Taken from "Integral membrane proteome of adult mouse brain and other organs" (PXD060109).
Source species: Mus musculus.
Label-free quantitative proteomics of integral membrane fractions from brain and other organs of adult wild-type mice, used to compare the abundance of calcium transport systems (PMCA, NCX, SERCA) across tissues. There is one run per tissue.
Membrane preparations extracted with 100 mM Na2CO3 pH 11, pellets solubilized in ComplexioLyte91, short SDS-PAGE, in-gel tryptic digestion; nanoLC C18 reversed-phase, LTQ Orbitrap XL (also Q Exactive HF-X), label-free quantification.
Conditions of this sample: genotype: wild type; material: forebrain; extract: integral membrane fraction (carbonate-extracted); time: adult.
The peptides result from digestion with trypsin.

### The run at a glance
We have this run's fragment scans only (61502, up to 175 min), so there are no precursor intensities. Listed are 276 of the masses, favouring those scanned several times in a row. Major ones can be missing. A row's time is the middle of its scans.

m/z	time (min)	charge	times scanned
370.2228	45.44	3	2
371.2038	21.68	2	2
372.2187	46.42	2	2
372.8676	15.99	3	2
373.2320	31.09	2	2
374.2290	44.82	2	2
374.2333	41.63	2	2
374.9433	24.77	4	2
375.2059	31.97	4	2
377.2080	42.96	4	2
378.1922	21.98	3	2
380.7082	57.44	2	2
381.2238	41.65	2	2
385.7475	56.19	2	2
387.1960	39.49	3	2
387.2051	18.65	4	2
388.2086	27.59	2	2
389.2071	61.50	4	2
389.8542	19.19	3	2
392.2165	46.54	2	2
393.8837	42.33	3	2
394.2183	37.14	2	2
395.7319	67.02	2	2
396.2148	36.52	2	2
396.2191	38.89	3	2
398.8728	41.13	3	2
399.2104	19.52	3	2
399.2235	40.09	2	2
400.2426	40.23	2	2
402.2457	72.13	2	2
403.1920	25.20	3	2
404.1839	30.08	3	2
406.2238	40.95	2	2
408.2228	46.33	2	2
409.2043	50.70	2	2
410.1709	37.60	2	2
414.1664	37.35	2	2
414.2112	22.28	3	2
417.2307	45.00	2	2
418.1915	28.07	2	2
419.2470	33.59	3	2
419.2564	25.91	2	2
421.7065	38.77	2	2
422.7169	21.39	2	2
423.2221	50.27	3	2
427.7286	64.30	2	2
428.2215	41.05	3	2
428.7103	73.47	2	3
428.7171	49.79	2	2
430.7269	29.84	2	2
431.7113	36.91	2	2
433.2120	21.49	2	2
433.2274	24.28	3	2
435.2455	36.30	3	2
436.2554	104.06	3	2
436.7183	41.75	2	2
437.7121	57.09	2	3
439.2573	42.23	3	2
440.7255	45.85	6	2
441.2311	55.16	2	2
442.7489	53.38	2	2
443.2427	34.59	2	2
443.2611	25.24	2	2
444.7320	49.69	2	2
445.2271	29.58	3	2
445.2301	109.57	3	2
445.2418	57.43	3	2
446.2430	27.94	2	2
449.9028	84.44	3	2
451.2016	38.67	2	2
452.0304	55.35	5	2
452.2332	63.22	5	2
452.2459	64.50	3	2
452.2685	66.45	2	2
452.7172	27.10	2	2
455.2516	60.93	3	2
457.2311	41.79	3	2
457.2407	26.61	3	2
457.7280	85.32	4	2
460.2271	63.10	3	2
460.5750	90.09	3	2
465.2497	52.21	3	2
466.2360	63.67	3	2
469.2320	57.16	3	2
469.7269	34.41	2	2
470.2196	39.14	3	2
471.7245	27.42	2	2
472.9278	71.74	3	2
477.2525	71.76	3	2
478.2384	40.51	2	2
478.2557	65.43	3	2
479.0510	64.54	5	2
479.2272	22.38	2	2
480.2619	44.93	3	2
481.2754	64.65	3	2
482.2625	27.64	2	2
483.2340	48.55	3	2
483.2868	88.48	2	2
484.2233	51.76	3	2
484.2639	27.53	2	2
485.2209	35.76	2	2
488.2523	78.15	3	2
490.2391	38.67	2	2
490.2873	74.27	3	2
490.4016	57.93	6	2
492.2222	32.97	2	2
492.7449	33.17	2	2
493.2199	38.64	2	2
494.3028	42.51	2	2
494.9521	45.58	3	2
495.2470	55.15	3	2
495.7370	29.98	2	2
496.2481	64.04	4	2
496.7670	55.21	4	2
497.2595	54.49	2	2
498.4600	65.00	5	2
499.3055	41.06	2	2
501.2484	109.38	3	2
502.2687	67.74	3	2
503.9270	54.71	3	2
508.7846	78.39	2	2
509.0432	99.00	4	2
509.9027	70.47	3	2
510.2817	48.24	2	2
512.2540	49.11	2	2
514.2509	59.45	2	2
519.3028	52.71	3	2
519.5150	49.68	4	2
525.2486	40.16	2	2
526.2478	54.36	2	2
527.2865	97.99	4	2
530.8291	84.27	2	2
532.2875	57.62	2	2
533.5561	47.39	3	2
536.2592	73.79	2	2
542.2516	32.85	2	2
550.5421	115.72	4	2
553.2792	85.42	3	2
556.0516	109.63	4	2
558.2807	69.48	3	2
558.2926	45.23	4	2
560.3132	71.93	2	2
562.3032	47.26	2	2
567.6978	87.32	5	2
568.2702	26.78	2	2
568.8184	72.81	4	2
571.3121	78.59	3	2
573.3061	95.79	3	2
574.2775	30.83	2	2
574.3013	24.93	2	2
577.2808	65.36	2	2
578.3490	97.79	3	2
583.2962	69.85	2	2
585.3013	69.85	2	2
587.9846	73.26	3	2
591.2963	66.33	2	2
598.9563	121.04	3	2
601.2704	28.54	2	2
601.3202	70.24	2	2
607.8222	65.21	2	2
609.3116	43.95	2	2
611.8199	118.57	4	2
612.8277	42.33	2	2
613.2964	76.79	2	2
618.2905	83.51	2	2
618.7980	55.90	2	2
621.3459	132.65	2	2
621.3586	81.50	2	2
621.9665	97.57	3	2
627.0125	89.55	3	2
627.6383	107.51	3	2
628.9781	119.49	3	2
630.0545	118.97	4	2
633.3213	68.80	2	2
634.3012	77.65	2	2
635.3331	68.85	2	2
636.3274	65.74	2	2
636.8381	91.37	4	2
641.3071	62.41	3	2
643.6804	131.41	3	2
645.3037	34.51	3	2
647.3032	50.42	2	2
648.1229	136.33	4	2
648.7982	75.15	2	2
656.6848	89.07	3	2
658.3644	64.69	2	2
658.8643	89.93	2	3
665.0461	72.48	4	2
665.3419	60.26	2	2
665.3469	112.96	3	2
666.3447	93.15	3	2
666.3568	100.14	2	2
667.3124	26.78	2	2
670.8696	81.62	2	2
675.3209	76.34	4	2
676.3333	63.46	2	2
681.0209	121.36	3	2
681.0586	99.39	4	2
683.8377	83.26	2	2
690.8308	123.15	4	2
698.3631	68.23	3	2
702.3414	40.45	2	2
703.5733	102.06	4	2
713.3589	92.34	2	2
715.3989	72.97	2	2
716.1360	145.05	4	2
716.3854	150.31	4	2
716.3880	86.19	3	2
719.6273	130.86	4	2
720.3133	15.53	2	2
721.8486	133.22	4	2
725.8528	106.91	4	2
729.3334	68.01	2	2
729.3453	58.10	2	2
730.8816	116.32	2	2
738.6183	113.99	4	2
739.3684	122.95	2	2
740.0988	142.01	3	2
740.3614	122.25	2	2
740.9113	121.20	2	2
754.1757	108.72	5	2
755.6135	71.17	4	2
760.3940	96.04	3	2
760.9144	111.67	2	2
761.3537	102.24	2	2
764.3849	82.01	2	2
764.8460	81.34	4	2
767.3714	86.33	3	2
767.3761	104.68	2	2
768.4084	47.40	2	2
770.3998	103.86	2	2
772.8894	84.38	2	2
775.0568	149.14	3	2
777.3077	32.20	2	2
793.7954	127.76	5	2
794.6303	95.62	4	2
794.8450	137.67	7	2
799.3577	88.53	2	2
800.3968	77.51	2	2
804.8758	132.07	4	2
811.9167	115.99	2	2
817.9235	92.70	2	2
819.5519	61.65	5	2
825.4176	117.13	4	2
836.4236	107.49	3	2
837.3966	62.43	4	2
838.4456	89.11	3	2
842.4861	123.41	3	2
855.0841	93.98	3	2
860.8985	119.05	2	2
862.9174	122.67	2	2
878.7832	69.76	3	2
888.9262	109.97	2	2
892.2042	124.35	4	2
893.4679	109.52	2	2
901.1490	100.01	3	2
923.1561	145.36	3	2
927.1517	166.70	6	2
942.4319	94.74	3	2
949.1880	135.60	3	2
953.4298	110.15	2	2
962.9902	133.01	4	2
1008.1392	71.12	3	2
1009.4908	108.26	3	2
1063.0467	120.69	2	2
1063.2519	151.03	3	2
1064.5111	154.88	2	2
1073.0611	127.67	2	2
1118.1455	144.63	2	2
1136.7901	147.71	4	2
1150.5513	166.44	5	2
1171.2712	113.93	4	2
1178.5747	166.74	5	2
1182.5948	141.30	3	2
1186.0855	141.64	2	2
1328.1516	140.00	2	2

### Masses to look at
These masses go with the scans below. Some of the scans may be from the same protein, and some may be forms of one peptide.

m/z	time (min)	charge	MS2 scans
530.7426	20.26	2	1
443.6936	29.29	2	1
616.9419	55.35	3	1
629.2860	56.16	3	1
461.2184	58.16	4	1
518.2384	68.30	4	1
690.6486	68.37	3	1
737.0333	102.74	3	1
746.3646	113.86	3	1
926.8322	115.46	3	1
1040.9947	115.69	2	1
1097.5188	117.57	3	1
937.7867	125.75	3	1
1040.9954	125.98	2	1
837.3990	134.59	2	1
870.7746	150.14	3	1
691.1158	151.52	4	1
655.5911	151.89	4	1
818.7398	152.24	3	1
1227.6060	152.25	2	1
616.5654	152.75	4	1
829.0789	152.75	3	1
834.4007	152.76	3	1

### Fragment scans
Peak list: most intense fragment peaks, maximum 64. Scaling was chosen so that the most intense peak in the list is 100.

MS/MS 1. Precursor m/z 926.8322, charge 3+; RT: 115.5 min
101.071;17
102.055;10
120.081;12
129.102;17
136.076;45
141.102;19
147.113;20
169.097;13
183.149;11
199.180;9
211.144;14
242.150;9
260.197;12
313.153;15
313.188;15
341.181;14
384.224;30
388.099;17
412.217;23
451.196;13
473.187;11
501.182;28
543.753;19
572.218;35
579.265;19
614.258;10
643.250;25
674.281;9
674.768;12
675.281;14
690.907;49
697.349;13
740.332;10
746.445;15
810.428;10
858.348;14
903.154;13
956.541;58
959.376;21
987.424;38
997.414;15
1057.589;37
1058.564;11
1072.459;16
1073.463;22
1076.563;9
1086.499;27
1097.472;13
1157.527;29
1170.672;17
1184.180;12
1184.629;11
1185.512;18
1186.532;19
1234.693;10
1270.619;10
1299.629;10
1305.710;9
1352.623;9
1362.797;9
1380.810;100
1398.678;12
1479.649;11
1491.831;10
Peaks accounted for:
  101.071 Q immonium
  102.055 E immonium
  129.102 y1-H2O
  141.102 a2
  147.113 y1
  169.097 b2
  183.149 internal PL-CO
  211.144 internal PL
  242.150 internal LQ
  260.197 y2
  313.153 b4
  313.188 internal ALQ
  341.181 internal PKD
  384.224 a5
  412.217 b5
  690.907 y12 2+
  697.349 internal PKDEVQ
  903.154 y25 3+
  956.541 y8
  987.424 b10
  1057.589 y9
  1086.499 b11
  1157.527 b12
  1170.672 y10
  1270.619 b13
  1305.710 y24 2+
  1362.797 y12-H2O
  1380.810 y12
  1398.678 b14
  1491.831 y13-NH3
Suggested sequence: APSGVSETEEVALQPLLTPKDEVQLK - secure
Protein: Palmitoyltransferase ZDHHC5 (Zdhhc5, Q8VDZ4)

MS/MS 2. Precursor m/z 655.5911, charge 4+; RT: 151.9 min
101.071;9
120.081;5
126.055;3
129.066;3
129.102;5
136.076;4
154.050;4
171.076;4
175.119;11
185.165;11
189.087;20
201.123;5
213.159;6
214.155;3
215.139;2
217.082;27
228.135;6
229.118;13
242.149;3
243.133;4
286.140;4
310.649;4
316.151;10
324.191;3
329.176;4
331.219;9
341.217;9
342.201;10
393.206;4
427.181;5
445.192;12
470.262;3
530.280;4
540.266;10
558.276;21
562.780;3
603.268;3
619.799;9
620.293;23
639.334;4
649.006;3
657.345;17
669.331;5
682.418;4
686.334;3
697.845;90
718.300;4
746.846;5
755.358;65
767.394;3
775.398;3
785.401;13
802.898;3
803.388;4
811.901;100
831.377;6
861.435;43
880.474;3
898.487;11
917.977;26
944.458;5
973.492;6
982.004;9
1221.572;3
Peaks accounted for:
  101.071 Q immonium
  136.076 Y immonium
  175.119 y1
  185.165 internal LV-CO
  189.087 a2
  201.123 internal EV-CO
  213.159 internal LV
  214.155 internal QL-CO
  215.139 internal EL-CO
  217.082 b2
  228.135 internal VQ
  229.118 internal EV
  242.149 internal QL
  243.133 internal EL
  286.140 internal IDG
  310.649 y4 2+
  316.151 b3
  324.191 internal VEL-H2O
  331.219 y2
  341.217 internal LVQ
  342.201 internal VEL
  427.181 b4-H2O
  445.192 b4
  470.262 internal ELVQ
  530.280 a5
  540.266 b5-H2O
  558.276 b5
  562.780 y8 2+
  603.268 y4-NH3
  619.799 y9 2+
  620.293 y4
  639.334 b6-H2O
  657.345 b6
  669.331 y10 2+
  697.845 y11 2+
  746.846 y12-NH3 2+
  755.358 y12 2+
  767.394 b7-H2O
  785.401 b7
  802.898 y13-H2O 2+
  803.388 y13-NH3 2+
  811.901 y13 2+
  831.377 y6-NH3
  861.435 y14 2+
  880.474 b8-H2O
  898.487 b8
  917.977 y15 2+
  944.458 y7-NH3
  973.492 y16-NH3 2+
  982.004 y16 2+
  1221.572 y9-NH3
Suggested sequence: SEVELVQLVIDGVNYLIDC[+57.0215]ERR - secure
Protein: Creatine kinase U-type, mitochondrial (Ckmt1, P30275)

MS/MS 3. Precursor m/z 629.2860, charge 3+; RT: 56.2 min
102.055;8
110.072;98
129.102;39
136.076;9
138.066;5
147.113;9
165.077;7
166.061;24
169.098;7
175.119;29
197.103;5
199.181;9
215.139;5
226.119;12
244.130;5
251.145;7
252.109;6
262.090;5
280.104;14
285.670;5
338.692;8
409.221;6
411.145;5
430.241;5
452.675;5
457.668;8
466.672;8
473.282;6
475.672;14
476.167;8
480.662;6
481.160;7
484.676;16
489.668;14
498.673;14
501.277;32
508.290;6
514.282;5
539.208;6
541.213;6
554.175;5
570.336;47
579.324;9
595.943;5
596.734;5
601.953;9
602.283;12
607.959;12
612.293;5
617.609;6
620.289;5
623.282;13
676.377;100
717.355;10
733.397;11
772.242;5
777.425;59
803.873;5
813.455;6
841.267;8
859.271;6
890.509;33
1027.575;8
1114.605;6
Peaks accounted for:
  110.072 H immonium
  136.076 Y immonium
  138.066 a1
  166.061 b1
  169.098 internal PA
  175.119 y1
  215.139 internal LT
  252.109 a2
  262.090 b2-H2O
  280.104 b2
  338.692 y6 2+
  409.221 y3
  489.668 b8-H2O 2+
  498.673 b8 2+
  508.290 y4
  514.282 y9 2+
  554.175 b4
  579.324 y5
  596.734 b10-H2O 2+
  623.282 p-H2O 3+
  676.377 y6
  772.242 b6
  777.425 y7
  803.873 y14 2+
  841.267 b7-H2O
  859.271 b7
  890.509 y8
  1027.575 y9
  1114.605 y10
Suggested sequence: [+27.9949]-HNNC[+57.0215]M[+15.9949]ASHLTPAVYAR - favoured
Protein: Creatine kinase U-type, mitochondrial (Ckmt1, P30275), if the peptide is right

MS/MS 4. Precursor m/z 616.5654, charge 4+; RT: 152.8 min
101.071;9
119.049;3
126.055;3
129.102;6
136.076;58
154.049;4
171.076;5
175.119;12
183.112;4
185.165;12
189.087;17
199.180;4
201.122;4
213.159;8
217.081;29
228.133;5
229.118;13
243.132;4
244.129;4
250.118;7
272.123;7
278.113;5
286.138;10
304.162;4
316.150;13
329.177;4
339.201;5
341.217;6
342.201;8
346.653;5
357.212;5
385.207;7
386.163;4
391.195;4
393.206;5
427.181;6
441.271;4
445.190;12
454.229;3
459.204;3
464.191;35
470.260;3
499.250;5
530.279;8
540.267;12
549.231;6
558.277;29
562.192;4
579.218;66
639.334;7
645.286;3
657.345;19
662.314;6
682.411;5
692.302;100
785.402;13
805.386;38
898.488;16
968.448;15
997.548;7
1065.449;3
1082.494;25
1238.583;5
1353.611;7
Compared with scan 2, the neutral mass is about 156.10 Da lighter. The peaks in common include that scan's b2, b3, b4, b5, b6, b7, b8 and y1. Shifted by that mass: that scan's y4 to 464.191 (y3 here).
Peaks accounted for:
  101.071 Q immonium
  136.076 Y immonium
  175.119 y1
  185.165 internal LV-CO
  189.087 a2
  201.122 internal EV-CO
  213.159 internal LV
  217.081 b2
  228.133 internal VQ
  229.118 internal EV
  243.132 internal EL
  250.118 internal NY-CO
  272.123 internal DGV
  278.113 internal NY
  286.138 internal IDG
  304.162 y2
  316.150 b3
  341.217 internal LVQ
  342.201 internal VEL
  346.653 y5 2+
  385.207 internal VIDG
  391.195 internal NYL
  427.181 b4-H2O
  441.271 internal VELV
  445.190 b4
  464.191 y3
  470.260 internal ELVQ
  530.279 a5
  540.267 b5-H2O
  558.277 b5
  562.192 y4-NH3
  579.218 y4
  639.334 b6-H2O
  657.345 b6
  692.302 y5
  785.402 b7
  805.386 y6
  898.488 b8
  968.448 y7
  997.548 b9
  1082.494 y8
  1238.583 y10
  1353.611 y11
Suggested sequence: SEVELVQLVIDGVNYLIDC[+57.0215]ER - secure
Protein: Creatine kinase U-type, mitochondrial (Ckmt1, P30275)

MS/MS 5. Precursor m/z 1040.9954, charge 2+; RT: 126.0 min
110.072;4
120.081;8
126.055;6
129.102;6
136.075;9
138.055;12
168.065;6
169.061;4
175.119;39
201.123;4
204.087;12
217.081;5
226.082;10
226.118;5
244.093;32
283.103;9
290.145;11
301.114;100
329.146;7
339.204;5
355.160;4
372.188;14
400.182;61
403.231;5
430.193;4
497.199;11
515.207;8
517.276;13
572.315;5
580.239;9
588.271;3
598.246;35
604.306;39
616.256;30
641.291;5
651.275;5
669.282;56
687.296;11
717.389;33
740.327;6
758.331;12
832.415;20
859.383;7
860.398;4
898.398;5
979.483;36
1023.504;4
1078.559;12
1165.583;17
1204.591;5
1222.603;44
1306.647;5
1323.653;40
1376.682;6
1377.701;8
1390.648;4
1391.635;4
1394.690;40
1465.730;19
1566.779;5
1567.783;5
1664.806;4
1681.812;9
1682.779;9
Peaks accounted for:
  120.081 F immonium
  169.061 b2-H2O
  175.119 y1
  201.123 internal IS
  217.081 internal DT
  226.082 b3-H2O
  244.093 b3
  283.103 b4-H2O
  290.145 y2
  301.114 b4
  329.146 internal GGVD
  372.188 a5
  400.182 b5
  403.231 y3
  430.193 internal DISN
  497.199 b6-H2O
  515.207 b6
  517.276 y4
  598.246 b7-H2O
  604.306 y5
  616.256 b7
  669.282 b8-H2O
  687.296 b8
  717.389 y6
  740.327 b9-H2O
  758.331 b9
  832.415 y7
  859.383 b10
  898.398 b11-H2O
  979.483 y8
  1078.559 y9
  1165.583 y10
  1204.591 y11-H2O
  1222.603 y11
  1323.653 y12
  1376.682 y13-H2O
  1394.690 y13
  1465.730 y14
  1566.779 y15
  1567.783 y15 isotope
  1681.812 y16
Suggested sequence: [+27.9949]-GTGGVDTAATGSVFDISNLDR - favoured; or GT[+27.9949]GGVDTAATGSVFDISNLDR - outside chance
The doubt is over which residue is modified.
Protein: Creatine kinase U-type, mitochondrial (Ckmt1, P30275)

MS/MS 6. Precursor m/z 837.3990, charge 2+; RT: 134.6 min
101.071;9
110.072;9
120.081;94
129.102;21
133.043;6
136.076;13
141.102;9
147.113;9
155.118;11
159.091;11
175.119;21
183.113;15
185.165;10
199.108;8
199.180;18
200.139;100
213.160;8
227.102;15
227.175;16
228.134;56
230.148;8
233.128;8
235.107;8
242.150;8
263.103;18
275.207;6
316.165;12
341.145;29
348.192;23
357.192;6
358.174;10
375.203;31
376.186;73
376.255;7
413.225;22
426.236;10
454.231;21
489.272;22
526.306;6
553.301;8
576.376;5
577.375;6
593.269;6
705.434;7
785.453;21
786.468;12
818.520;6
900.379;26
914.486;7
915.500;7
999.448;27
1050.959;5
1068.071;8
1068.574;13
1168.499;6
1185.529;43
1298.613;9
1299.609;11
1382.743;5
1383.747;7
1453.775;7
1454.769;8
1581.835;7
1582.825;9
Peaks accounted for:
  110.072 H immonium
  120.081 F immonium
  159.091 W immonium
  175.119 y1
  199.180 internal LI-CO
  227.175 internal LI
  235.107 a2
  263.103 b2
  348.192 a3
  358.174 b3-H2O
  376.186 b3
  413.225 y3
  489.272 b4
  593.269 y9 2+
  900.379 y7
  999.448 y8
  1168.499 y9-NH3
  1185.529 y9
  1298.613 y10
  1299.609 y10 isotope
Suggested sequence: [+27.9949]-SFLIWVNEEDHTR - uncertain; or S[+27.9949]FLIWVNEEDHTR - uncertain
The doubt is over which residue is modified.
Protein: Creatine kinase U-type, mitochondrial (Ckmt1, P30275)

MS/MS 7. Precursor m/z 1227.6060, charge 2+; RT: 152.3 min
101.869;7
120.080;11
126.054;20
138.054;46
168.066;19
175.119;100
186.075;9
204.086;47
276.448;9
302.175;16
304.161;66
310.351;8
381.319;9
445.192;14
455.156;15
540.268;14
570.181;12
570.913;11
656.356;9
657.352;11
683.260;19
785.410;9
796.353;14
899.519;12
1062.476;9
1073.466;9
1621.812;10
Against scan 4, this peptide measures about 9.04 Da lighter. The peaks in common include that scan's b4, b6, b7, y1 and y2. Moved by the same mass: scan 4's y3 to 455.156, y4 to 570.181, y5 to 683.260, y6 to 796.353, y8 to 1073.466.
Peaks accounted for:
  175.119 y1
  304.161 y2
  445.192 b4
  455.156 y3
  540.268 b5-H2O
  570.181 y4
  657.352 b6
  683.260 y5
  785.410 b7
  796.353 y6
  1073.466 y8
Suggested sequence: SEVELVQLVIDGVNYLIDC[+47.9847]ER - probable
Protein: Creatine kinase U-type, mitochondrial (Ckmt1, P30275)

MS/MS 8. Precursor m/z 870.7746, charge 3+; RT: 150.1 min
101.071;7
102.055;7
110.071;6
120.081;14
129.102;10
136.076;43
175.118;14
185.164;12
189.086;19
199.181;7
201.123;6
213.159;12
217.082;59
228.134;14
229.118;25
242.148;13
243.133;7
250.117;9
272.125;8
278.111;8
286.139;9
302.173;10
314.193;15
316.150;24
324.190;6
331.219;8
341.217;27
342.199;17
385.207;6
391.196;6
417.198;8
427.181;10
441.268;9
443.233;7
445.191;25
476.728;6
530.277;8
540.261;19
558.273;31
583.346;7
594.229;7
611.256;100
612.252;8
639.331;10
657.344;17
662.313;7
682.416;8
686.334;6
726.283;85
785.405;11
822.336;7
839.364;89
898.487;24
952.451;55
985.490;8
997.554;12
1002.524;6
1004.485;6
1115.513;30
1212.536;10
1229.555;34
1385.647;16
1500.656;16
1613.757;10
Against scan 2, the neutral mass is about 9.03 Da lighter. Shared peaks include that scan's b3, b4, b5, b6, b7, b8, y1 and y2. Shifted by that mass: scan 2's y4 to 611.256.
Peaks accounted for:
  101.071 Q immonium
  102.055 E immonium
  136.076 Y immonium
  175.118 y1
  185.164 internal LV-CO
  189.086 a2
  201.123 internal EV-CO
  213.159 internal LV
  217.082 b2
  228.134 internal VQ
  229.118 internal EV
  242.148 internal QL
  243.133 internal EL
  250.117 internal NY-CO
  272.125 internal DGV
  278.111 internal NY
  286.139 internal IDG
  314.193 y2-NH3
  316.150 b3
  324.190 internal VEL-H2O
  331.219 y2
  341.217 internal LVQ
  342.199 internal VEL
  385.207 internal VIDG
  391.196 internal NYL
  417.198 a4
  427.181 b4-H2O
  441.268 internal VELV
  443.233 y3-NH3
  445.191 b4
  476.728 y7 2+
  530.277 a5
  540.261 b5-H2O
  558.273 b5
  594.229 y4-NH3
  611.256 y4
  639.331 b6-H2O
  657.344 b6
  726.283 y5
  785.405 b7
  822.336 y6-NH3
  839.364 y6
  898.487 b8
  952.451 y7
  997.554 b9
  1115.513 y8
  1212.536 y9-NH3
  1229.555 y9
  1385.647 y11
  1613.757 y13
Suggested sequence: SEVELVQLVIDGVNYLIDC[+47.9847]ERR - probable
Protein: Creatine kinase U-type, mitochondrial (Ckmt1, P30275)

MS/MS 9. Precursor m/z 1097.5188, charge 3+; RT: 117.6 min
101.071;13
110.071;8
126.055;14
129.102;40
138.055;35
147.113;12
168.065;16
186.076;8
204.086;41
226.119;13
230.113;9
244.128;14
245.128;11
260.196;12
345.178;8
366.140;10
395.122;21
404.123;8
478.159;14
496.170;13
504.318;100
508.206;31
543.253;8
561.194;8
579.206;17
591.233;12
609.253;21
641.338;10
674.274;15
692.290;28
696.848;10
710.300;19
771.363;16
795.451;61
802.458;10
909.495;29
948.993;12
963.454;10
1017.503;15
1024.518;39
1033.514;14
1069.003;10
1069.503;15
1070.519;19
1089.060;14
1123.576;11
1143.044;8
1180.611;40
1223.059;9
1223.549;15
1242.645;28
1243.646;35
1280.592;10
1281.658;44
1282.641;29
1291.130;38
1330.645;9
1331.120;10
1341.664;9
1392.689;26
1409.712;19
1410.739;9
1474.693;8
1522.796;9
Peaks accounted for:
  101.071 Q immonium
  110.071 H immonium
  129.102 y1-H2O
  147.113 y1
  230.113 internal QT
  244.128 internal DK
  245.128 internal PF
  260.196 y2
  345.178 internal DKT
  395.122 internal C[+47.9847]DK
  404.123 internal DQC[+57.0215]
  496.170 internal C[+47.9847]DKT
  504.318 y4
  508.206 b4
  543.253 internal PTGWT
  609.253 b5
  641.338 y12 2+
  692.290 b6-H2O
  696.848 y13-NH3 2+
  710.300 b6
  795.451 y7
  909.495 y8
  963.454 y17 2+
  1024.518 y9
  1070.519 y19 2+
  1123.576 y10
  1180.611 y11
  1281.658 y12
  1291.130 y23 2+
  1341.664 y24 2+
  1392.689 y13-NH3
  1409.712 y13
  1522.796 y14
Suggested sequence: LC[+47.9847]DKTTPTGWTLDQC[+57.0215]IQTGVDNPGHPFIK - favoured
Protein: Creatine kinase U-type, mitochondrial (Ckmt1, P30275), if the peptide is right

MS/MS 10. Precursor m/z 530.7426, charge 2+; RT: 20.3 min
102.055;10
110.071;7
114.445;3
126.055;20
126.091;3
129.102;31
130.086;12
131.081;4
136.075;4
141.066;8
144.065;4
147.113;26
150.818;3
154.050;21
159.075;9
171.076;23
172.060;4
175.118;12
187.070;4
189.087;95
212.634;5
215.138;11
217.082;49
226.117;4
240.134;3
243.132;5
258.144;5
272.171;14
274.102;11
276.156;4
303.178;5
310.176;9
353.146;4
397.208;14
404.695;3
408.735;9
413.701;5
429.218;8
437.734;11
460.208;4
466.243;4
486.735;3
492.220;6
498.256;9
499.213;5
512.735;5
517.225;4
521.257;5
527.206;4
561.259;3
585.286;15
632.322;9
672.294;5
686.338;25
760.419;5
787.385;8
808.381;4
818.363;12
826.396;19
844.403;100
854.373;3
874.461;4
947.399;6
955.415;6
Peaks accounted for:
  102.055 E immonium
  129.102 y1-H2O
  130.086 y1-NH3
  131.081 internal GT-CO
  136.075 Y immonium
  141.066 internal GT-H2O
  147.113 y1
  159.075 internal GT
  187.070 internal EG
  189.087 a2
  217.082 b2
  274.102 b3
  310.176 y2
  397.208 y3
  413.701 y8-H2O 2+
  498.256 y4
  585.286 y5
  686.338 y6
  787.385 y7
  826.396 y8-H2O
  844.403 y8
Suggested sequence: SEGTTSTSYK - secure
Protein: Palmitoyltransferase ZDHHC5 (Zdhhc5, Q8VDZ4)

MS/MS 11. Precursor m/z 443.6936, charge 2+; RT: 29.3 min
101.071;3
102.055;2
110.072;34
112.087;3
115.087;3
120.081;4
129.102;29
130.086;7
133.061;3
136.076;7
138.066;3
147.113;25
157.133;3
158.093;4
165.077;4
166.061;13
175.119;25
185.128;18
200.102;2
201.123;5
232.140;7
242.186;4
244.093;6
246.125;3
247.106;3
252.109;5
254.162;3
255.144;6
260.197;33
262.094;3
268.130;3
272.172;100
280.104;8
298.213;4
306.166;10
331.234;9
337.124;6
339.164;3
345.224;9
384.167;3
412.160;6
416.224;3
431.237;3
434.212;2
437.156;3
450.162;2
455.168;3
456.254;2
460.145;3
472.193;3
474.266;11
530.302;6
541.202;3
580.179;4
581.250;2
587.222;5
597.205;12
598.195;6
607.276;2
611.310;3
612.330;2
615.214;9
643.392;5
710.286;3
Peaks accounted for:
  110.072 H immonium
  112.087 R-NH3 immonium
  136.076 Y immonium
  138.066 a1
  158.093 y1-NH3
  166.061 b1
  175.119 y1
  252.109 a2
  254.162 y2-H2O
  255.144 y2-NH3
  262.094 b2-H2O
  272.172 y2
  280.104 b2
  337.124 b3
  450.162 internal NGYD
  587.222 a5
  597.205 b5-H2O
  615.214 b5
Suggested sequence: [+27.9949]-HNGYDPR - probable
Protein: Creatine kinase U-type, mitochondrial (Ckmt1, P30275) (or a close relative)

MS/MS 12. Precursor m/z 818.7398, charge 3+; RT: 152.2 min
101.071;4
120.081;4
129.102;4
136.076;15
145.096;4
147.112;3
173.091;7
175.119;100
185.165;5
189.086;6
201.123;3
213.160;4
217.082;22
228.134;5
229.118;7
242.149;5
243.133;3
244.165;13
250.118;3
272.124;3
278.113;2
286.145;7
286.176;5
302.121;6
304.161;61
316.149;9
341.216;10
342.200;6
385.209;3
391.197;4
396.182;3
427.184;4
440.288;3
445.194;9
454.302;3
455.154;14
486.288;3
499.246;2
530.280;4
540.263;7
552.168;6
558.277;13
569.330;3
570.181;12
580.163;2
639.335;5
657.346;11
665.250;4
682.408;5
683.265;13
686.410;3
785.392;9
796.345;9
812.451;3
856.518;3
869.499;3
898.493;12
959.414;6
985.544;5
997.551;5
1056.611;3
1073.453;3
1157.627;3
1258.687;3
Same neutral mass as scan 7, in a different charge state and at about the same time. Shared peaks include scan 7's b6, y1, y2, y3, y4, y5, y6 and y8.
Peaks accounted for:
  101.071 Q immonium
  136.076 Y immonium
  175.119 y1
  185.165 internal LV-CO
  189.086 a2
  201.123 internal EV-CO
  213.160 internal LV
  217.082 b2
  228.134 internal VQ
  229.118 internal EV
  242.149 internal QL
  243.133 internal EL
  250.118 internal NY-CO
  272.124 internal DGV
  278.113 internal NY
  304.161 y2
  316.149 b3
  341.216 internal LVQ
  342.200 internal VEL
  385.209 internal VIDG
  391.197 internal NYL
  427.184 b4-H2O
  440.288 internal VQLV
  445.194 b4
  454.302 internal LVQL
  455.154 y3
  530.280 a5
  540.263 b5-H2O
  552.168 y4-H2O
  558.277 b5
  570.181 y4
  639.335 b6-H2O
  657.346 b6
  665.250 y5-H2O
  683.265 y5
  796.345 y6
  898.493 b8
  959.414 y7
  997.551 b9
  1073.453 y8
Suggested sequence: SEVELVQLVIDGVNYLIDC[+47.9847]ER - probable
Protein: Creatine kinase U-type, mitochondrial (Ckmt1, P30275)

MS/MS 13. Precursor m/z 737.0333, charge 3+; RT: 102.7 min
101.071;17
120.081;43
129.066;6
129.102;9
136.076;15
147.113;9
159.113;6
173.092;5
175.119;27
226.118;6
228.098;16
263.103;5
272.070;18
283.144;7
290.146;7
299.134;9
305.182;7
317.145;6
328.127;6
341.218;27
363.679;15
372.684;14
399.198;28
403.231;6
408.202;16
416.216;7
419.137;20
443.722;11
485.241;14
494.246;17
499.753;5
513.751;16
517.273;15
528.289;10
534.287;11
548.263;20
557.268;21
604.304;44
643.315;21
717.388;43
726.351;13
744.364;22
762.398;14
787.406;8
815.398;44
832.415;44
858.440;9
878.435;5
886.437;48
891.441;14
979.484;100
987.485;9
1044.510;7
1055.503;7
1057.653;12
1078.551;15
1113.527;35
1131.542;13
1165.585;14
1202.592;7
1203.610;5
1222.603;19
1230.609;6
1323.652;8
Peaks accounted for:
  120.081 F immonium
  173.092 internal TA
  175.119 y1
  263.103 internal FD
  290.146 y2
  317.145 internal ATGS
  363.679 b8-H2O 2+
  372.684 b8 2+
  399.198 b9-H2O 2+
  403.231 y3
  408.202 b9 2+
  443.722 b10 2+
  485.241 b11-H2O 2+
  494.246 b11 2+
  513.751 b12-H2O 2+
  517.273 y4
  528.289 b6
  557.268 b13-H2O 2+
  604.304 y5
  643.315 b7
  717.388 y6
  726.351 b8-H2O
  744.364 b8
  787.406 a9
  815.398 b9
  832.415 y7
  858.440 a10
  886.437 b10
  979.484 y8
  987.485 b11
  1044.510 b12
  1078.551 y9
  1113.527 b13-H2O
  1131.542 b13
  1165.585 y10
  1222.603 y11
  1230.609 b14
  1323.652 y12
Suggested sequence: RGTGGVDTAATGSVFDISNLDR - secure
Protein: Creatine kinase U-type, mitochondrial (Ckmt1, P30275)

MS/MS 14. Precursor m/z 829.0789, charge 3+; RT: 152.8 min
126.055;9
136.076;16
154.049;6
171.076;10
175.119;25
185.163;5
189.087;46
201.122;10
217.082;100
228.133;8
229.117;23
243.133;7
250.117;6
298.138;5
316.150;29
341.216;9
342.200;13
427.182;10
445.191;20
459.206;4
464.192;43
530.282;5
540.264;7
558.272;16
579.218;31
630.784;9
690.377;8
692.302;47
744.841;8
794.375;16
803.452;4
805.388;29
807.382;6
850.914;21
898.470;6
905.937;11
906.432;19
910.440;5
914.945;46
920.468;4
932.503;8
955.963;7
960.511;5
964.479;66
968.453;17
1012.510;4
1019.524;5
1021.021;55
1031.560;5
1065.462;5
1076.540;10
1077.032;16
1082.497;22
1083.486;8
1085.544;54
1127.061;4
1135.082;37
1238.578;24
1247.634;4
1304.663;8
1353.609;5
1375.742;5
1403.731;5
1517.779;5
Against scan 4, this peptide measures about 21.98 Da heavier. The peaks in common include that scan's y1, y3, y4, y5, y6, y7, y8 and y10.
Peaks accounted for:
  136.076 Y immonium
  175.119 y1
  189.087 a2
  201.122 internal EV-CO
  217.082 b2
  228.133 internal VQ
  229.117 internal EV
  243.133 internal EL
  298.138 b3-H2O
  316.150 b3
  341.216 internal LVQ
  342.200 internal VEL
  427.182 b4-H2O
  445.191 b4
  464.192 y3
  530.282 a5
  540.264 b5-H2O
  558.272 b5
  579.218 y4
  692.302 y5
  744.841 y12 2+
  794.375 y13 2+
  805.388 y6
  850.914 y14 2+
  905.937 y15-H2O 2+
  906.432 y15-NH3 2+
  914.945 y15 2+
  955.963 y16-NH3 2+
  964.479 y16 2+
  968.453 y7
  1012.510 y17-NH3 2+
  1021.021 y17 2+
  1065.462 y8-NH3
  1076.540 y18-H2O 2+
  1077.032 y18-NH3 2+
  1082.497 y8
  1085.544 y18 2+
  1135.082 y19 2+
  1238.578 y10
  1247.634 b11
  1304.663 b12
  1375.742 a13
  1403.731 b13
  1517.779 b14
Suggested sequence: SEVELVQLVIDGVNYLIDC[+57.0215]ER with a sodium ion in place of a proton (+21.982 Da); the site is not settled - probable
Protein: Creatine kinase U-type, mitochondrial (Ckmt1, P30275)

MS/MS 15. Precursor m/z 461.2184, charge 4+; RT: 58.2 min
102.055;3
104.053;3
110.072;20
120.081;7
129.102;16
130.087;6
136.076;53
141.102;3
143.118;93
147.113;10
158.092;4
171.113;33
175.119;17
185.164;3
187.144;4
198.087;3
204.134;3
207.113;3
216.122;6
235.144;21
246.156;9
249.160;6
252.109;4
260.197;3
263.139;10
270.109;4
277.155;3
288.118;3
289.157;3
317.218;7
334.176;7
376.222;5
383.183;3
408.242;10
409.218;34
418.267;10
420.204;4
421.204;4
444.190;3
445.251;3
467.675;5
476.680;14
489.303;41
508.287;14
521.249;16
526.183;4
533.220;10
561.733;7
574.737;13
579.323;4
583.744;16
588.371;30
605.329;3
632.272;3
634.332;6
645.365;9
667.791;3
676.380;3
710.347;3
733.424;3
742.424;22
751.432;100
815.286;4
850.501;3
Peaks accounted for:
  104.053 M immonium
  110.072 H immonium
  136.076 Y immonium
  158.092 y1-NH3
  175.119 y1
  246.156 y2
  252.109 b2
  409.218 y3
  467.675 b8-H2O 2+
  476.680 b8 2+
  508.287 y4
  526.183 b4
  533.220 b9 2+
  574.737 b10-H2O 2+
  579.323 y5
  583.744 b10 2+
  632.272 b11 2+
  667.791 b12 2+
  676.380 y6
  815.286 b7
Suggested sequence: HNNC[+57.0215]MASHLTPAVYAR - secure
Protein: Creatine kinase U-type, mitochondrial (Ckmt1, P30275)
Probable co-eluting peptide: AVYVATGLK (2+, m/z 461.27): y1 147.113, b2 171.113, y2 260.197, y3 317.218, b3 334.176, y4 418.267, y5 489.303, y6 588.371, b6 605.329, y7 751.432, y8 850.501

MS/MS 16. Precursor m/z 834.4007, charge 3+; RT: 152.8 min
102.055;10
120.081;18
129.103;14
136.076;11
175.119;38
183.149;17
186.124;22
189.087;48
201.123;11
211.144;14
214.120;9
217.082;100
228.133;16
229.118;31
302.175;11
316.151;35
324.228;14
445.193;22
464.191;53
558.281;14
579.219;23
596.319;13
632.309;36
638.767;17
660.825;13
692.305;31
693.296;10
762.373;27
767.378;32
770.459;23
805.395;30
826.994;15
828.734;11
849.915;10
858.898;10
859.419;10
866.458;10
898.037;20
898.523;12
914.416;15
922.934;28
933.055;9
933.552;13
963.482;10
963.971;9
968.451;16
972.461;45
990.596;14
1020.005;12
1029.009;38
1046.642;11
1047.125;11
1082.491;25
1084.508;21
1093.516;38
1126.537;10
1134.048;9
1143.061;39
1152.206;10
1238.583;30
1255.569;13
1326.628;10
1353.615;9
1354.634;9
Compared with scan 4, the neutral mass is about 37.95 Da heavier. Recurring here: that scan's y1, y3, y4, y5, y6, y7, y8 and y10.
Peaks accounted for:
  102.055 E immonium
  136.076 Y immonium
  175.119 y1
  186.124 internal VN-CO
  189.087 a2
  201.123 internal EV-CO
  214.120 internal VN
  217.082 b2
  228.133 internal VQ
  229.118 internal EV
  316.151 b3
  445.193 b4
  464.191 y3
  558.281 b5
  579.219 y4
  692.305 y5
  762.373 y19 3+
  805.395 y6
  828.734 p-NH3 3+
  858.898 y14 2+
  914.416 y15-NH3 2+
  922.934 y15 2+
  968.451 y7
  972.461 y16 2+
  1020.005 y17-H2O 2+
  1029.009 y17 2+
  1082.491 y8
  1084.508 y18-H2O 2+
  1093.516 y18 2+
  1134.048 y19-H2O 2+
  1143.061 y19 2+
  1238.583 y10
Suggested sequence: SEVELVQLVIDGVNYLIDC[+57.0215]ER with a calcium ion in place of two protons (+37.947 Da); the site is not settled - probable
Protein: Creatine kinase U-type, mitochondrial (Ckmt1, P30275)

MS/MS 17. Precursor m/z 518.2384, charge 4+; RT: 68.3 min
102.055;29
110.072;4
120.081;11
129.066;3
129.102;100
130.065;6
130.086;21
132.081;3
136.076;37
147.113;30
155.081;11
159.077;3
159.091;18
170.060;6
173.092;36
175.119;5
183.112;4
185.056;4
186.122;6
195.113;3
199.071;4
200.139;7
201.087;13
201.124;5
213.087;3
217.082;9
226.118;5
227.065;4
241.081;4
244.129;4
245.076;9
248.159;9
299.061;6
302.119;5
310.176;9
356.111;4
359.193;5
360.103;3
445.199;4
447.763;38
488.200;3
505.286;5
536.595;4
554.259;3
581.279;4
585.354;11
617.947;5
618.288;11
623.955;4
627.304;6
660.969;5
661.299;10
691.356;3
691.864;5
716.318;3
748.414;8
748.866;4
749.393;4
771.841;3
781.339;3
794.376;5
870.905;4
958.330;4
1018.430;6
Peaks accounted for:
  102.055 E immonium
  120.081 F immonium
  129.102 y1-H2O
  130.086 y1-NH3
  136.076 Y immonium
  147.113 y1
  173.092 a2
  201.087 b2
  310.176 y2
  360.103 internal DED
  447.763 y7 2+
  488.200 internal DEDK
  623.955 y15 3+
  627.304 y10 2+
  691.356 y11 2+
  691.864 y11 2+ isotope
  748.866 y12 2+
  870.905 y14 2+
Suggested sequence: AEEDEDKEDDFRAPLYK - secure
Protein: Palmitoyltransferase ZDHHC5 (Zdhhc5, Q8VDZ4)

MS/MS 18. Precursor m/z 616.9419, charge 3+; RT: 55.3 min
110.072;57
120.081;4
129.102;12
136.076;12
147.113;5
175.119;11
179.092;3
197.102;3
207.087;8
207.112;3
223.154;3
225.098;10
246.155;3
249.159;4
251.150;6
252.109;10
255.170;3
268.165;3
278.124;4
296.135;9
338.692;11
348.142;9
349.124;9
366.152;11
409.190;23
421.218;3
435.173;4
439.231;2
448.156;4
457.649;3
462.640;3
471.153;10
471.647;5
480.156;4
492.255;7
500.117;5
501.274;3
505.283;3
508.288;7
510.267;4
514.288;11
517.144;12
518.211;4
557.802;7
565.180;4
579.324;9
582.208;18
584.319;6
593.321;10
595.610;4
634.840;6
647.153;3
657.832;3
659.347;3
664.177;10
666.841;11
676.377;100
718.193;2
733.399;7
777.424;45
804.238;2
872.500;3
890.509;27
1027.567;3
Compared with scan 15, the neutral mass is about 6.96 Da heavier. The peaks in common include that scan's b2, y1, y2, y4, y5 and y6. Moved by the same mass, divided by the ion's charge: scan 15's b8 2+ to 480.156.
Peaks accounted for:
  110.072 H immonium
  136.076 Y immonium
  175.119 y1
  197.102 internal SH-CO
  207.087 internal SH-H2O
  223.154 internal HL-CO
  225.098 internal SH
  246.155 y2
  251.150 internal HL
  252.109 b2
  268.165 internal PAV
  278.124 internal ASH-H2O
  296.135 internal ASH
  338.692 y6 2+
  348.142 b3-H2O
  349.124 b3-NH3
  366.152 b3
  439.231 internal SHLT
  471.153 b8-H2O 2+
  471.647 b8-NH3 2+
  480.156 b8 2+
  500.117 b4-NH3
  505.283 y9-H2O 2+
  508.288 y4
  514.288 y9 2+
  517.144 b4
  557.802 y10 2+
  579.324 y5
  584.319 y11-H2O 2+
  593.321 y11 2+
  595.610 p-CH4SO 3+
  634.840 y12-CH4SO 2+
  647.153 b5-NH3
  657.832 y12-H2O 2+
  659.347 y6-NH3
  664.177 b5
  666.841 y12 2+
  676.377 y6
  718.193 b6-NH3
  777.424 y7
  804.238 b7-H2O
  872.500 y8-H2O
  890.509 y8
  1027.567 y9
Suggested sequence: HNNC[+47.9847]M[+15.9949]ASHLTPAVYAR - probable
Protein: Creatine kinase U-type, mitochondrial (Ckmt1, P30275)

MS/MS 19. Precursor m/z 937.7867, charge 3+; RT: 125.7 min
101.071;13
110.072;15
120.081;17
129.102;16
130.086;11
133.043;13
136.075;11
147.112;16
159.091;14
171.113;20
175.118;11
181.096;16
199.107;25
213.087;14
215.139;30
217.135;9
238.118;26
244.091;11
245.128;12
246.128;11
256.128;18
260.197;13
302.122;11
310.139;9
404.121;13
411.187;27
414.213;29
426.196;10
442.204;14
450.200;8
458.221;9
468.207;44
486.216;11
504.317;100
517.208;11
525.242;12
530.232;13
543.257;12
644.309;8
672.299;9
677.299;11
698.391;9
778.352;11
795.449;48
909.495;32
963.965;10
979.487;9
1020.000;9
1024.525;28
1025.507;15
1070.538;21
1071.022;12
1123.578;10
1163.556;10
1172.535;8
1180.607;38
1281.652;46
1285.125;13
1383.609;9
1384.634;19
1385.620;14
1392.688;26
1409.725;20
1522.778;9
Peaks accounted for:
  101.071 Q immonium
  110.072 H immonium
  120.081 F immonium
  129.102 y1-H2O
  130.086 y1-NH3
  133.043 C(cam) immonium
  147.112 y1
  159.091 W immonium
  171.113 internal TP-CO
  181.096 internal TP-H2O
  199.107 internal TP
  213.087 b2-H2O
  215.139 internal TL
  217.135 internal PF-CO
  238.118 internal PTG-H2O
  244.091 internal DQ
  245.128 internal PF
  256.128 internal PTG
  260.197 y2
  310.139 b3-H2O
  404.121 internal DQC[+57.0215]
  411.187 b4-H2O
  426.196 internal VDNP
  442.204 internal PTGW
  458.221 a5
  468.207 b5-H2O
  486.216 b5
  504.317 y4
  517.208 internal LDQC[+57.0215]
  543.257 internal PTGWT
  672.299 b6
  698.391 y6
  795.449 y7
  909.495 y8
  1020.000 y18 2+
  1024.525 y9
  1070.538 y19 2+
  1123.578 y10
  1163.556 y20 2+
  1180.607 y11
  1281.652 y12
  1384.634 b12-H2O
  1385.620 b12-NH3
  1392.688 y13-NH3
  1409.725 y13
  1522.778 y14
Suggested sequence: [+27.9949]-TTPTGWTLDQC[+57.0215]IQTGVDNPGHPFIK - probable
Protein: Creatine kinase U-type, mitochondrial (Ckmt1, P30275)

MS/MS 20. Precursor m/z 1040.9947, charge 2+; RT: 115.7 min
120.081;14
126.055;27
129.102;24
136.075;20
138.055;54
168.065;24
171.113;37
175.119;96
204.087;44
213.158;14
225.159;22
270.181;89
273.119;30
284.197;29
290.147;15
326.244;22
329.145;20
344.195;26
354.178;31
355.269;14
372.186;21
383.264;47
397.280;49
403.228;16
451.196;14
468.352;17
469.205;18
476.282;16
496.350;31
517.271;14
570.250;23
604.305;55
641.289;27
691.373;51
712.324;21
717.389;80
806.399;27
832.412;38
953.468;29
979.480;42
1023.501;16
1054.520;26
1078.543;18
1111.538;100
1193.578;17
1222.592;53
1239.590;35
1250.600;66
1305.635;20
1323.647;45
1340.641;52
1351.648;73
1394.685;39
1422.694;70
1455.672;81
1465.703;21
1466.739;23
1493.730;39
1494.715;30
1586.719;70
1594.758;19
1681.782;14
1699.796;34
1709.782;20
Against scan 13, the neutral mass is about 128.10 Da lighter. The peaks in common include that scan's y2, y3, y4, y5, y6, y7, y8 and y9.
Peaks accounted for:
  120.081 F immonium
  175.119 y1
  273.119 b4
  290.147 y2
  329.145 internal GGVD
  344.195 a5
  354.178 b5-H2O
  372.186 b5
  403.228 y3
  469.205 b6-H2O
  517.271 y4
  570.250 b7-H2O
  604.305 y5
  641.289 b8-H2O
  712.324 b9-H2O
  717.389 y6
  832.412 y7
  979.480 y8
  1078.543 y9
  1193.578 y10
  1250.600 y11
  1351.648 y12
  1422.694 y13
  1493.730 y14
  1594.758 y15
  1709.782 y16
Suggested sequence: GTGGVDTAATGS[+27.9949]VFDISNLDR - probable
Protein: Creatine kinase U-type, mitochondrial (Ckmt1, P30275)

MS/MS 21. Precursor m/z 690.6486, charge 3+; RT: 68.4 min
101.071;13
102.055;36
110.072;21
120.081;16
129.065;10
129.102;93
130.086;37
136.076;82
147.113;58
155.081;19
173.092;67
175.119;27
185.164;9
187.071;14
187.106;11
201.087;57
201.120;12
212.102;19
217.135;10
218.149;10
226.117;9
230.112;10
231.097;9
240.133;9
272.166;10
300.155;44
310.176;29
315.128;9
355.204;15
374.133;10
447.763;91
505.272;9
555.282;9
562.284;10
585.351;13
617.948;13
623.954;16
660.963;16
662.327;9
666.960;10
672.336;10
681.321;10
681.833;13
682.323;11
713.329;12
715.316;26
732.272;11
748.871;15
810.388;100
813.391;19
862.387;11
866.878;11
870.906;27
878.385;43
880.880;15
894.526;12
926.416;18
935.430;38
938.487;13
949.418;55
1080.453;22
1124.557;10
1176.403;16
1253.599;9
Same neutral mass as scan 17, at another charge and at about the same time. Recurring here: that scan's b2, y1, y2, y7 2+, y12 2+, y14 2+ and y15 3+.
Peaks accounted for:
  102.055 E immonium
  120.081 F immonium
  129.102 y1-H2O
  130.086 y1-NH3
  136.076 Y immonium
  147.113 y1
  173.092 a2
  201.087 b2
  310.176 y2
  447.763 y7 2+
  505.272 y8 2+
  623.954 y15 3+
  748.871 y12 2+
  813.391 y13 2+
  862.387 y14-NH3 2+
  870.906 y14 2+
  880.880 b15 2+
  894.526 y7
  926.416 y15-H2O 2+
  935.430 y15 2+
  1124.557 y9
  1176.403 b10
  1253.599 y10
Suggested sequence: AEEDEDKEDDFRAPLYK - secure
Protein: Palmitoyltransferase ZDHHC5 (Zdhhc5, Q8VDZ4)

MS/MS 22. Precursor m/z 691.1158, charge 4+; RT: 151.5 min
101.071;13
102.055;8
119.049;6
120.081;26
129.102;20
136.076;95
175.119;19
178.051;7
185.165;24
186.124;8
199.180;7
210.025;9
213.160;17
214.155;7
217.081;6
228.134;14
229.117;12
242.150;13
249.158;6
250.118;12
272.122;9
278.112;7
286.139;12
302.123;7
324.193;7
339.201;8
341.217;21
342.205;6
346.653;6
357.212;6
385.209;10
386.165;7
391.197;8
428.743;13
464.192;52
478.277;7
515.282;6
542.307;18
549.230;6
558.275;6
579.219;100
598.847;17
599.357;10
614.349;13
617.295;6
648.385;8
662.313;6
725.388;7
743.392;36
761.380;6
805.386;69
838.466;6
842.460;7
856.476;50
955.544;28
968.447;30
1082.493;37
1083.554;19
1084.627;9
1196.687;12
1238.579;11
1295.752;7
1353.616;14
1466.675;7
Relative to scan 4, this peptide measures about 298.20 Da heavier. The peaks in common include scan 4's y3, y4, y5 2+, y6, y7, y8, y10 and y11. Shifted by that mass: that scan's b2 to 515.282 (b5 here), b3 to 614.349 (b6 here), b4 to 743.392 (b7 here), b5 to 856.476 (b8 here), b6 to 955.544 (b9 here).
Peaks accounted for:
  101.071 Q immonium
  102.055 E immonium
  136.076 Y immonium
  175.119 y1
  185.165 internal LV-CO
  186.124 internal GK
  213.160 internal LV
  214.155 internal QL-CO
  217.081 internal SE
  228.134 internal VQ
  229.117 internal EV
  242.150 internal QL
  250.118 internal NY-CO
  272.122 internal DGV
  278.112 internal NY
  286.139 internal IDG
  324.193 internal VEL-H2O
  341.217 internal LVQ
  342.205 internal VEL
  346.653 y5 2+
  385.209 internal VIDG
  386.165 internal DGVN
  391.197 internal NYL
  428.743 b8 2+
  464.192 y3
  478.277 b9 2+
  515.282 b5
  542.307 b10 2+
  579.219 y4
  598.847 b11 2+
  614.349 b6
  648.385 b12 2+
  725.388 b7-H2O
  743.392 b7
  805.386 y6
  838.466 b8-H2O
  856.476 b8
  955.544 b9
  968.447 y7
  1082.493 y8
  1196.687 b11
  1238.579 y10
  1295.752 b12
  1353.616 y11
Suggested sequence: LGKSEVELVQLVIDGVNYLIDC[+57.0215]ER - secure
Protein: Creatine kinase U-type, mitochondrial (Ckmt1, P30275)

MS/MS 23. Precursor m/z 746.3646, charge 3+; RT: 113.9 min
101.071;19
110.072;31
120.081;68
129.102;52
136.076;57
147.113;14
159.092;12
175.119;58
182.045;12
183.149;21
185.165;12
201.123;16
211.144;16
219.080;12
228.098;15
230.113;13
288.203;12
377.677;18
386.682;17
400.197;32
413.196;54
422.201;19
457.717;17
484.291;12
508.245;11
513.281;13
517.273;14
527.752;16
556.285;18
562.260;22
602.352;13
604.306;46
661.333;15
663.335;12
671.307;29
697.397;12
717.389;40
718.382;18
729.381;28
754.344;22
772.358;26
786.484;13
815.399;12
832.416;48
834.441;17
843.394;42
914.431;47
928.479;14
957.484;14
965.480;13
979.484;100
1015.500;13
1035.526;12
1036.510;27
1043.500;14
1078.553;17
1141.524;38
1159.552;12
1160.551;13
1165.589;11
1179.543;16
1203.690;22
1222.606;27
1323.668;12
Relative to scan 13, the neutral mass is about 27.99 Da heavier. Shared peaks include that scan's y5, y6, y7, y8, y9, y10, y11 and y12. Shifted by that mass, divided by the ion's charge: that scan's b6 to 556.285, b7 to 671.307, b8 to 772.358, b8 2+ to 386.682, b9 to 843.394.
Peaks accounted for:
  120.081 F immonium
  175.119 y1
  201.123 internal IS
  230.113 internal ATG
  377.677 b8-H2O 2+
  386.682 b8 2+
  400.197 b4
  413.196 b9-H2O 2+
  422.201 b9 2+
  457.717 b10 2+
  508.245 b11 2+
  517.273 y4
  527.752 b12-H2O 2+
  556.285 b6
  604.306 y5
  671.307 b7
  717.389 y6
  754.344 b8-H2O
  772.358 b8
  815.399 y7-NH3
  832.416 y7
  843.394 b9
  914.431 b10
  965.480 b20-H2O 2+
  979.484 y8
  1078.553 y9
  1141.524 b13-H2O
  1165.589 y10
  1222.606 y11
  1323.668 y12
Suggested sequence: [+27.9949]-RGTGGVDTAATGSVFDISNLDR - favoured; or RGT[+27.9949]GGVDTAATGSVFDISNLDR - outside chance
The doubt is over which residue is modified.
Protein: Creatine kinase U-type, mitochondrial (Ckmt1, P30275)

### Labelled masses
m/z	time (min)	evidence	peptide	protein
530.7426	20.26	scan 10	SEGTTSTSYK	Zdhhc5
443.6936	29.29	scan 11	[+27.9949]-HNGYDPR	Ckmt1 (or a close relative)
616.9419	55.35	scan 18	HNNC[+47.9847]M[+15.9949]ASHLTPAVYAR	Ckmt1
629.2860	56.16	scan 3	[+27.9949]-HNNC[+57.0215]M[+15.9949]ASHLTPAVYAR (uncertain)	Ckmt1, if the peptide is right
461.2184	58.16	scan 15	HNNC[+57.0215]MASHLTPAVYAR	Ckmt1
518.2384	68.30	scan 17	AEEDEDKEDDFRAPLYK	Zdhhc5
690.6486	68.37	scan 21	AEEDEDKEDDFRAPLYK	Zdhhc5
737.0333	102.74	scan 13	RGTGGVDTAATGSVFDISNLDR	Ckmt1
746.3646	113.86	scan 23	[+27.9949]-RGTGGVDTAATGSVFDISNLDR (site uncertain)	Ckmt1
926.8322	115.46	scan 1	APSGVSETEEVALQPLLTPKDEVQLK	Zdhhc5
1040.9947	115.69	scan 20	GTGGVDTAATGS[+27.9949]VFDISNLDR	Ckmt1
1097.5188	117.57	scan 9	LC[+47.9847]DKTTPTGWTLDQC[+57.0215]IQTGVDNPGHPFIK (uncertain)	Ckmt1, if the peptide is right
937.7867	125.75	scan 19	[+27.9949]-TTPTGWTLDQC[+57.0215]IQTGVDNPGHPFIK	Ckmt1
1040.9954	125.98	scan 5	[+27.9949]-GTGGVDTAATGSVFDISNLDR (site uncertain)	Ckmt1
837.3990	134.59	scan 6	[+27.9949]-SFLIWVNEEDHTR (site uncertain)	Ckmt1
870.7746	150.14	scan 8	SEVELVQLVIDGVNYLIDC[+47.9847]ERR	Ckmt1
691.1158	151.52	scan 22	LGKSEVELVQLVIDGVNYLIDC[+57.0215]ER	Ckmt1
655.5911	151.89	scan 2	SEVELVQLVIDGVNYLIDC[+57.0215]ERR	Ckmt1
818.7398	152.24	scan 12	SEVELVQLVIDGVNYLIDC[+47.9847]ER	Ckmt1
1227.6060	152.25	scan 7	SEVELVQLVIDGVNYLIDC[+47.9847]ER	Ckmt1
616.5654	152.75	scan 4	SEVELVQLVIDGVNYLIDC[+57.0215]ER	Ckmt1
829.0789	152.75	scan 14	SEVELVQLVIDGVNYLIDC[+57.0215]ER with a sodium ion in place of a proton (+21.982 Da) (unlocalised)	Ckmt1
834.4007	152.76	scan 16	SEVELVQLVIDGVNYLIDC[+57.0215]ER with a calcium ion in place of two protons (+37.947 Da); the site is not settled	Ckmt1

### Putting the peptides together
- Scans 1, 10, 17 and 21: 3 peptides of Palmitoyltransferase ZDHHC5 (Zdhhc5, Q8VDZ4). These scans cover residues 76-92, 448-457 and 642-667 of its 715 residues.
- Scans 2, 4, 5, 6, 7, 8, 11, 12, 13, 14, 15, 16, 18, 19, 20, 22 and 23: 9 peptides of Creatine kinase U-type, mitochondrial (Ckmt1, P30275). These scans cover residues 60-75, 80-104, 131-137, 258-270 and 354-400 of its 418 residues. 1 of the peptides could also come from a close relative. Scans 3 and 9 may belong here too.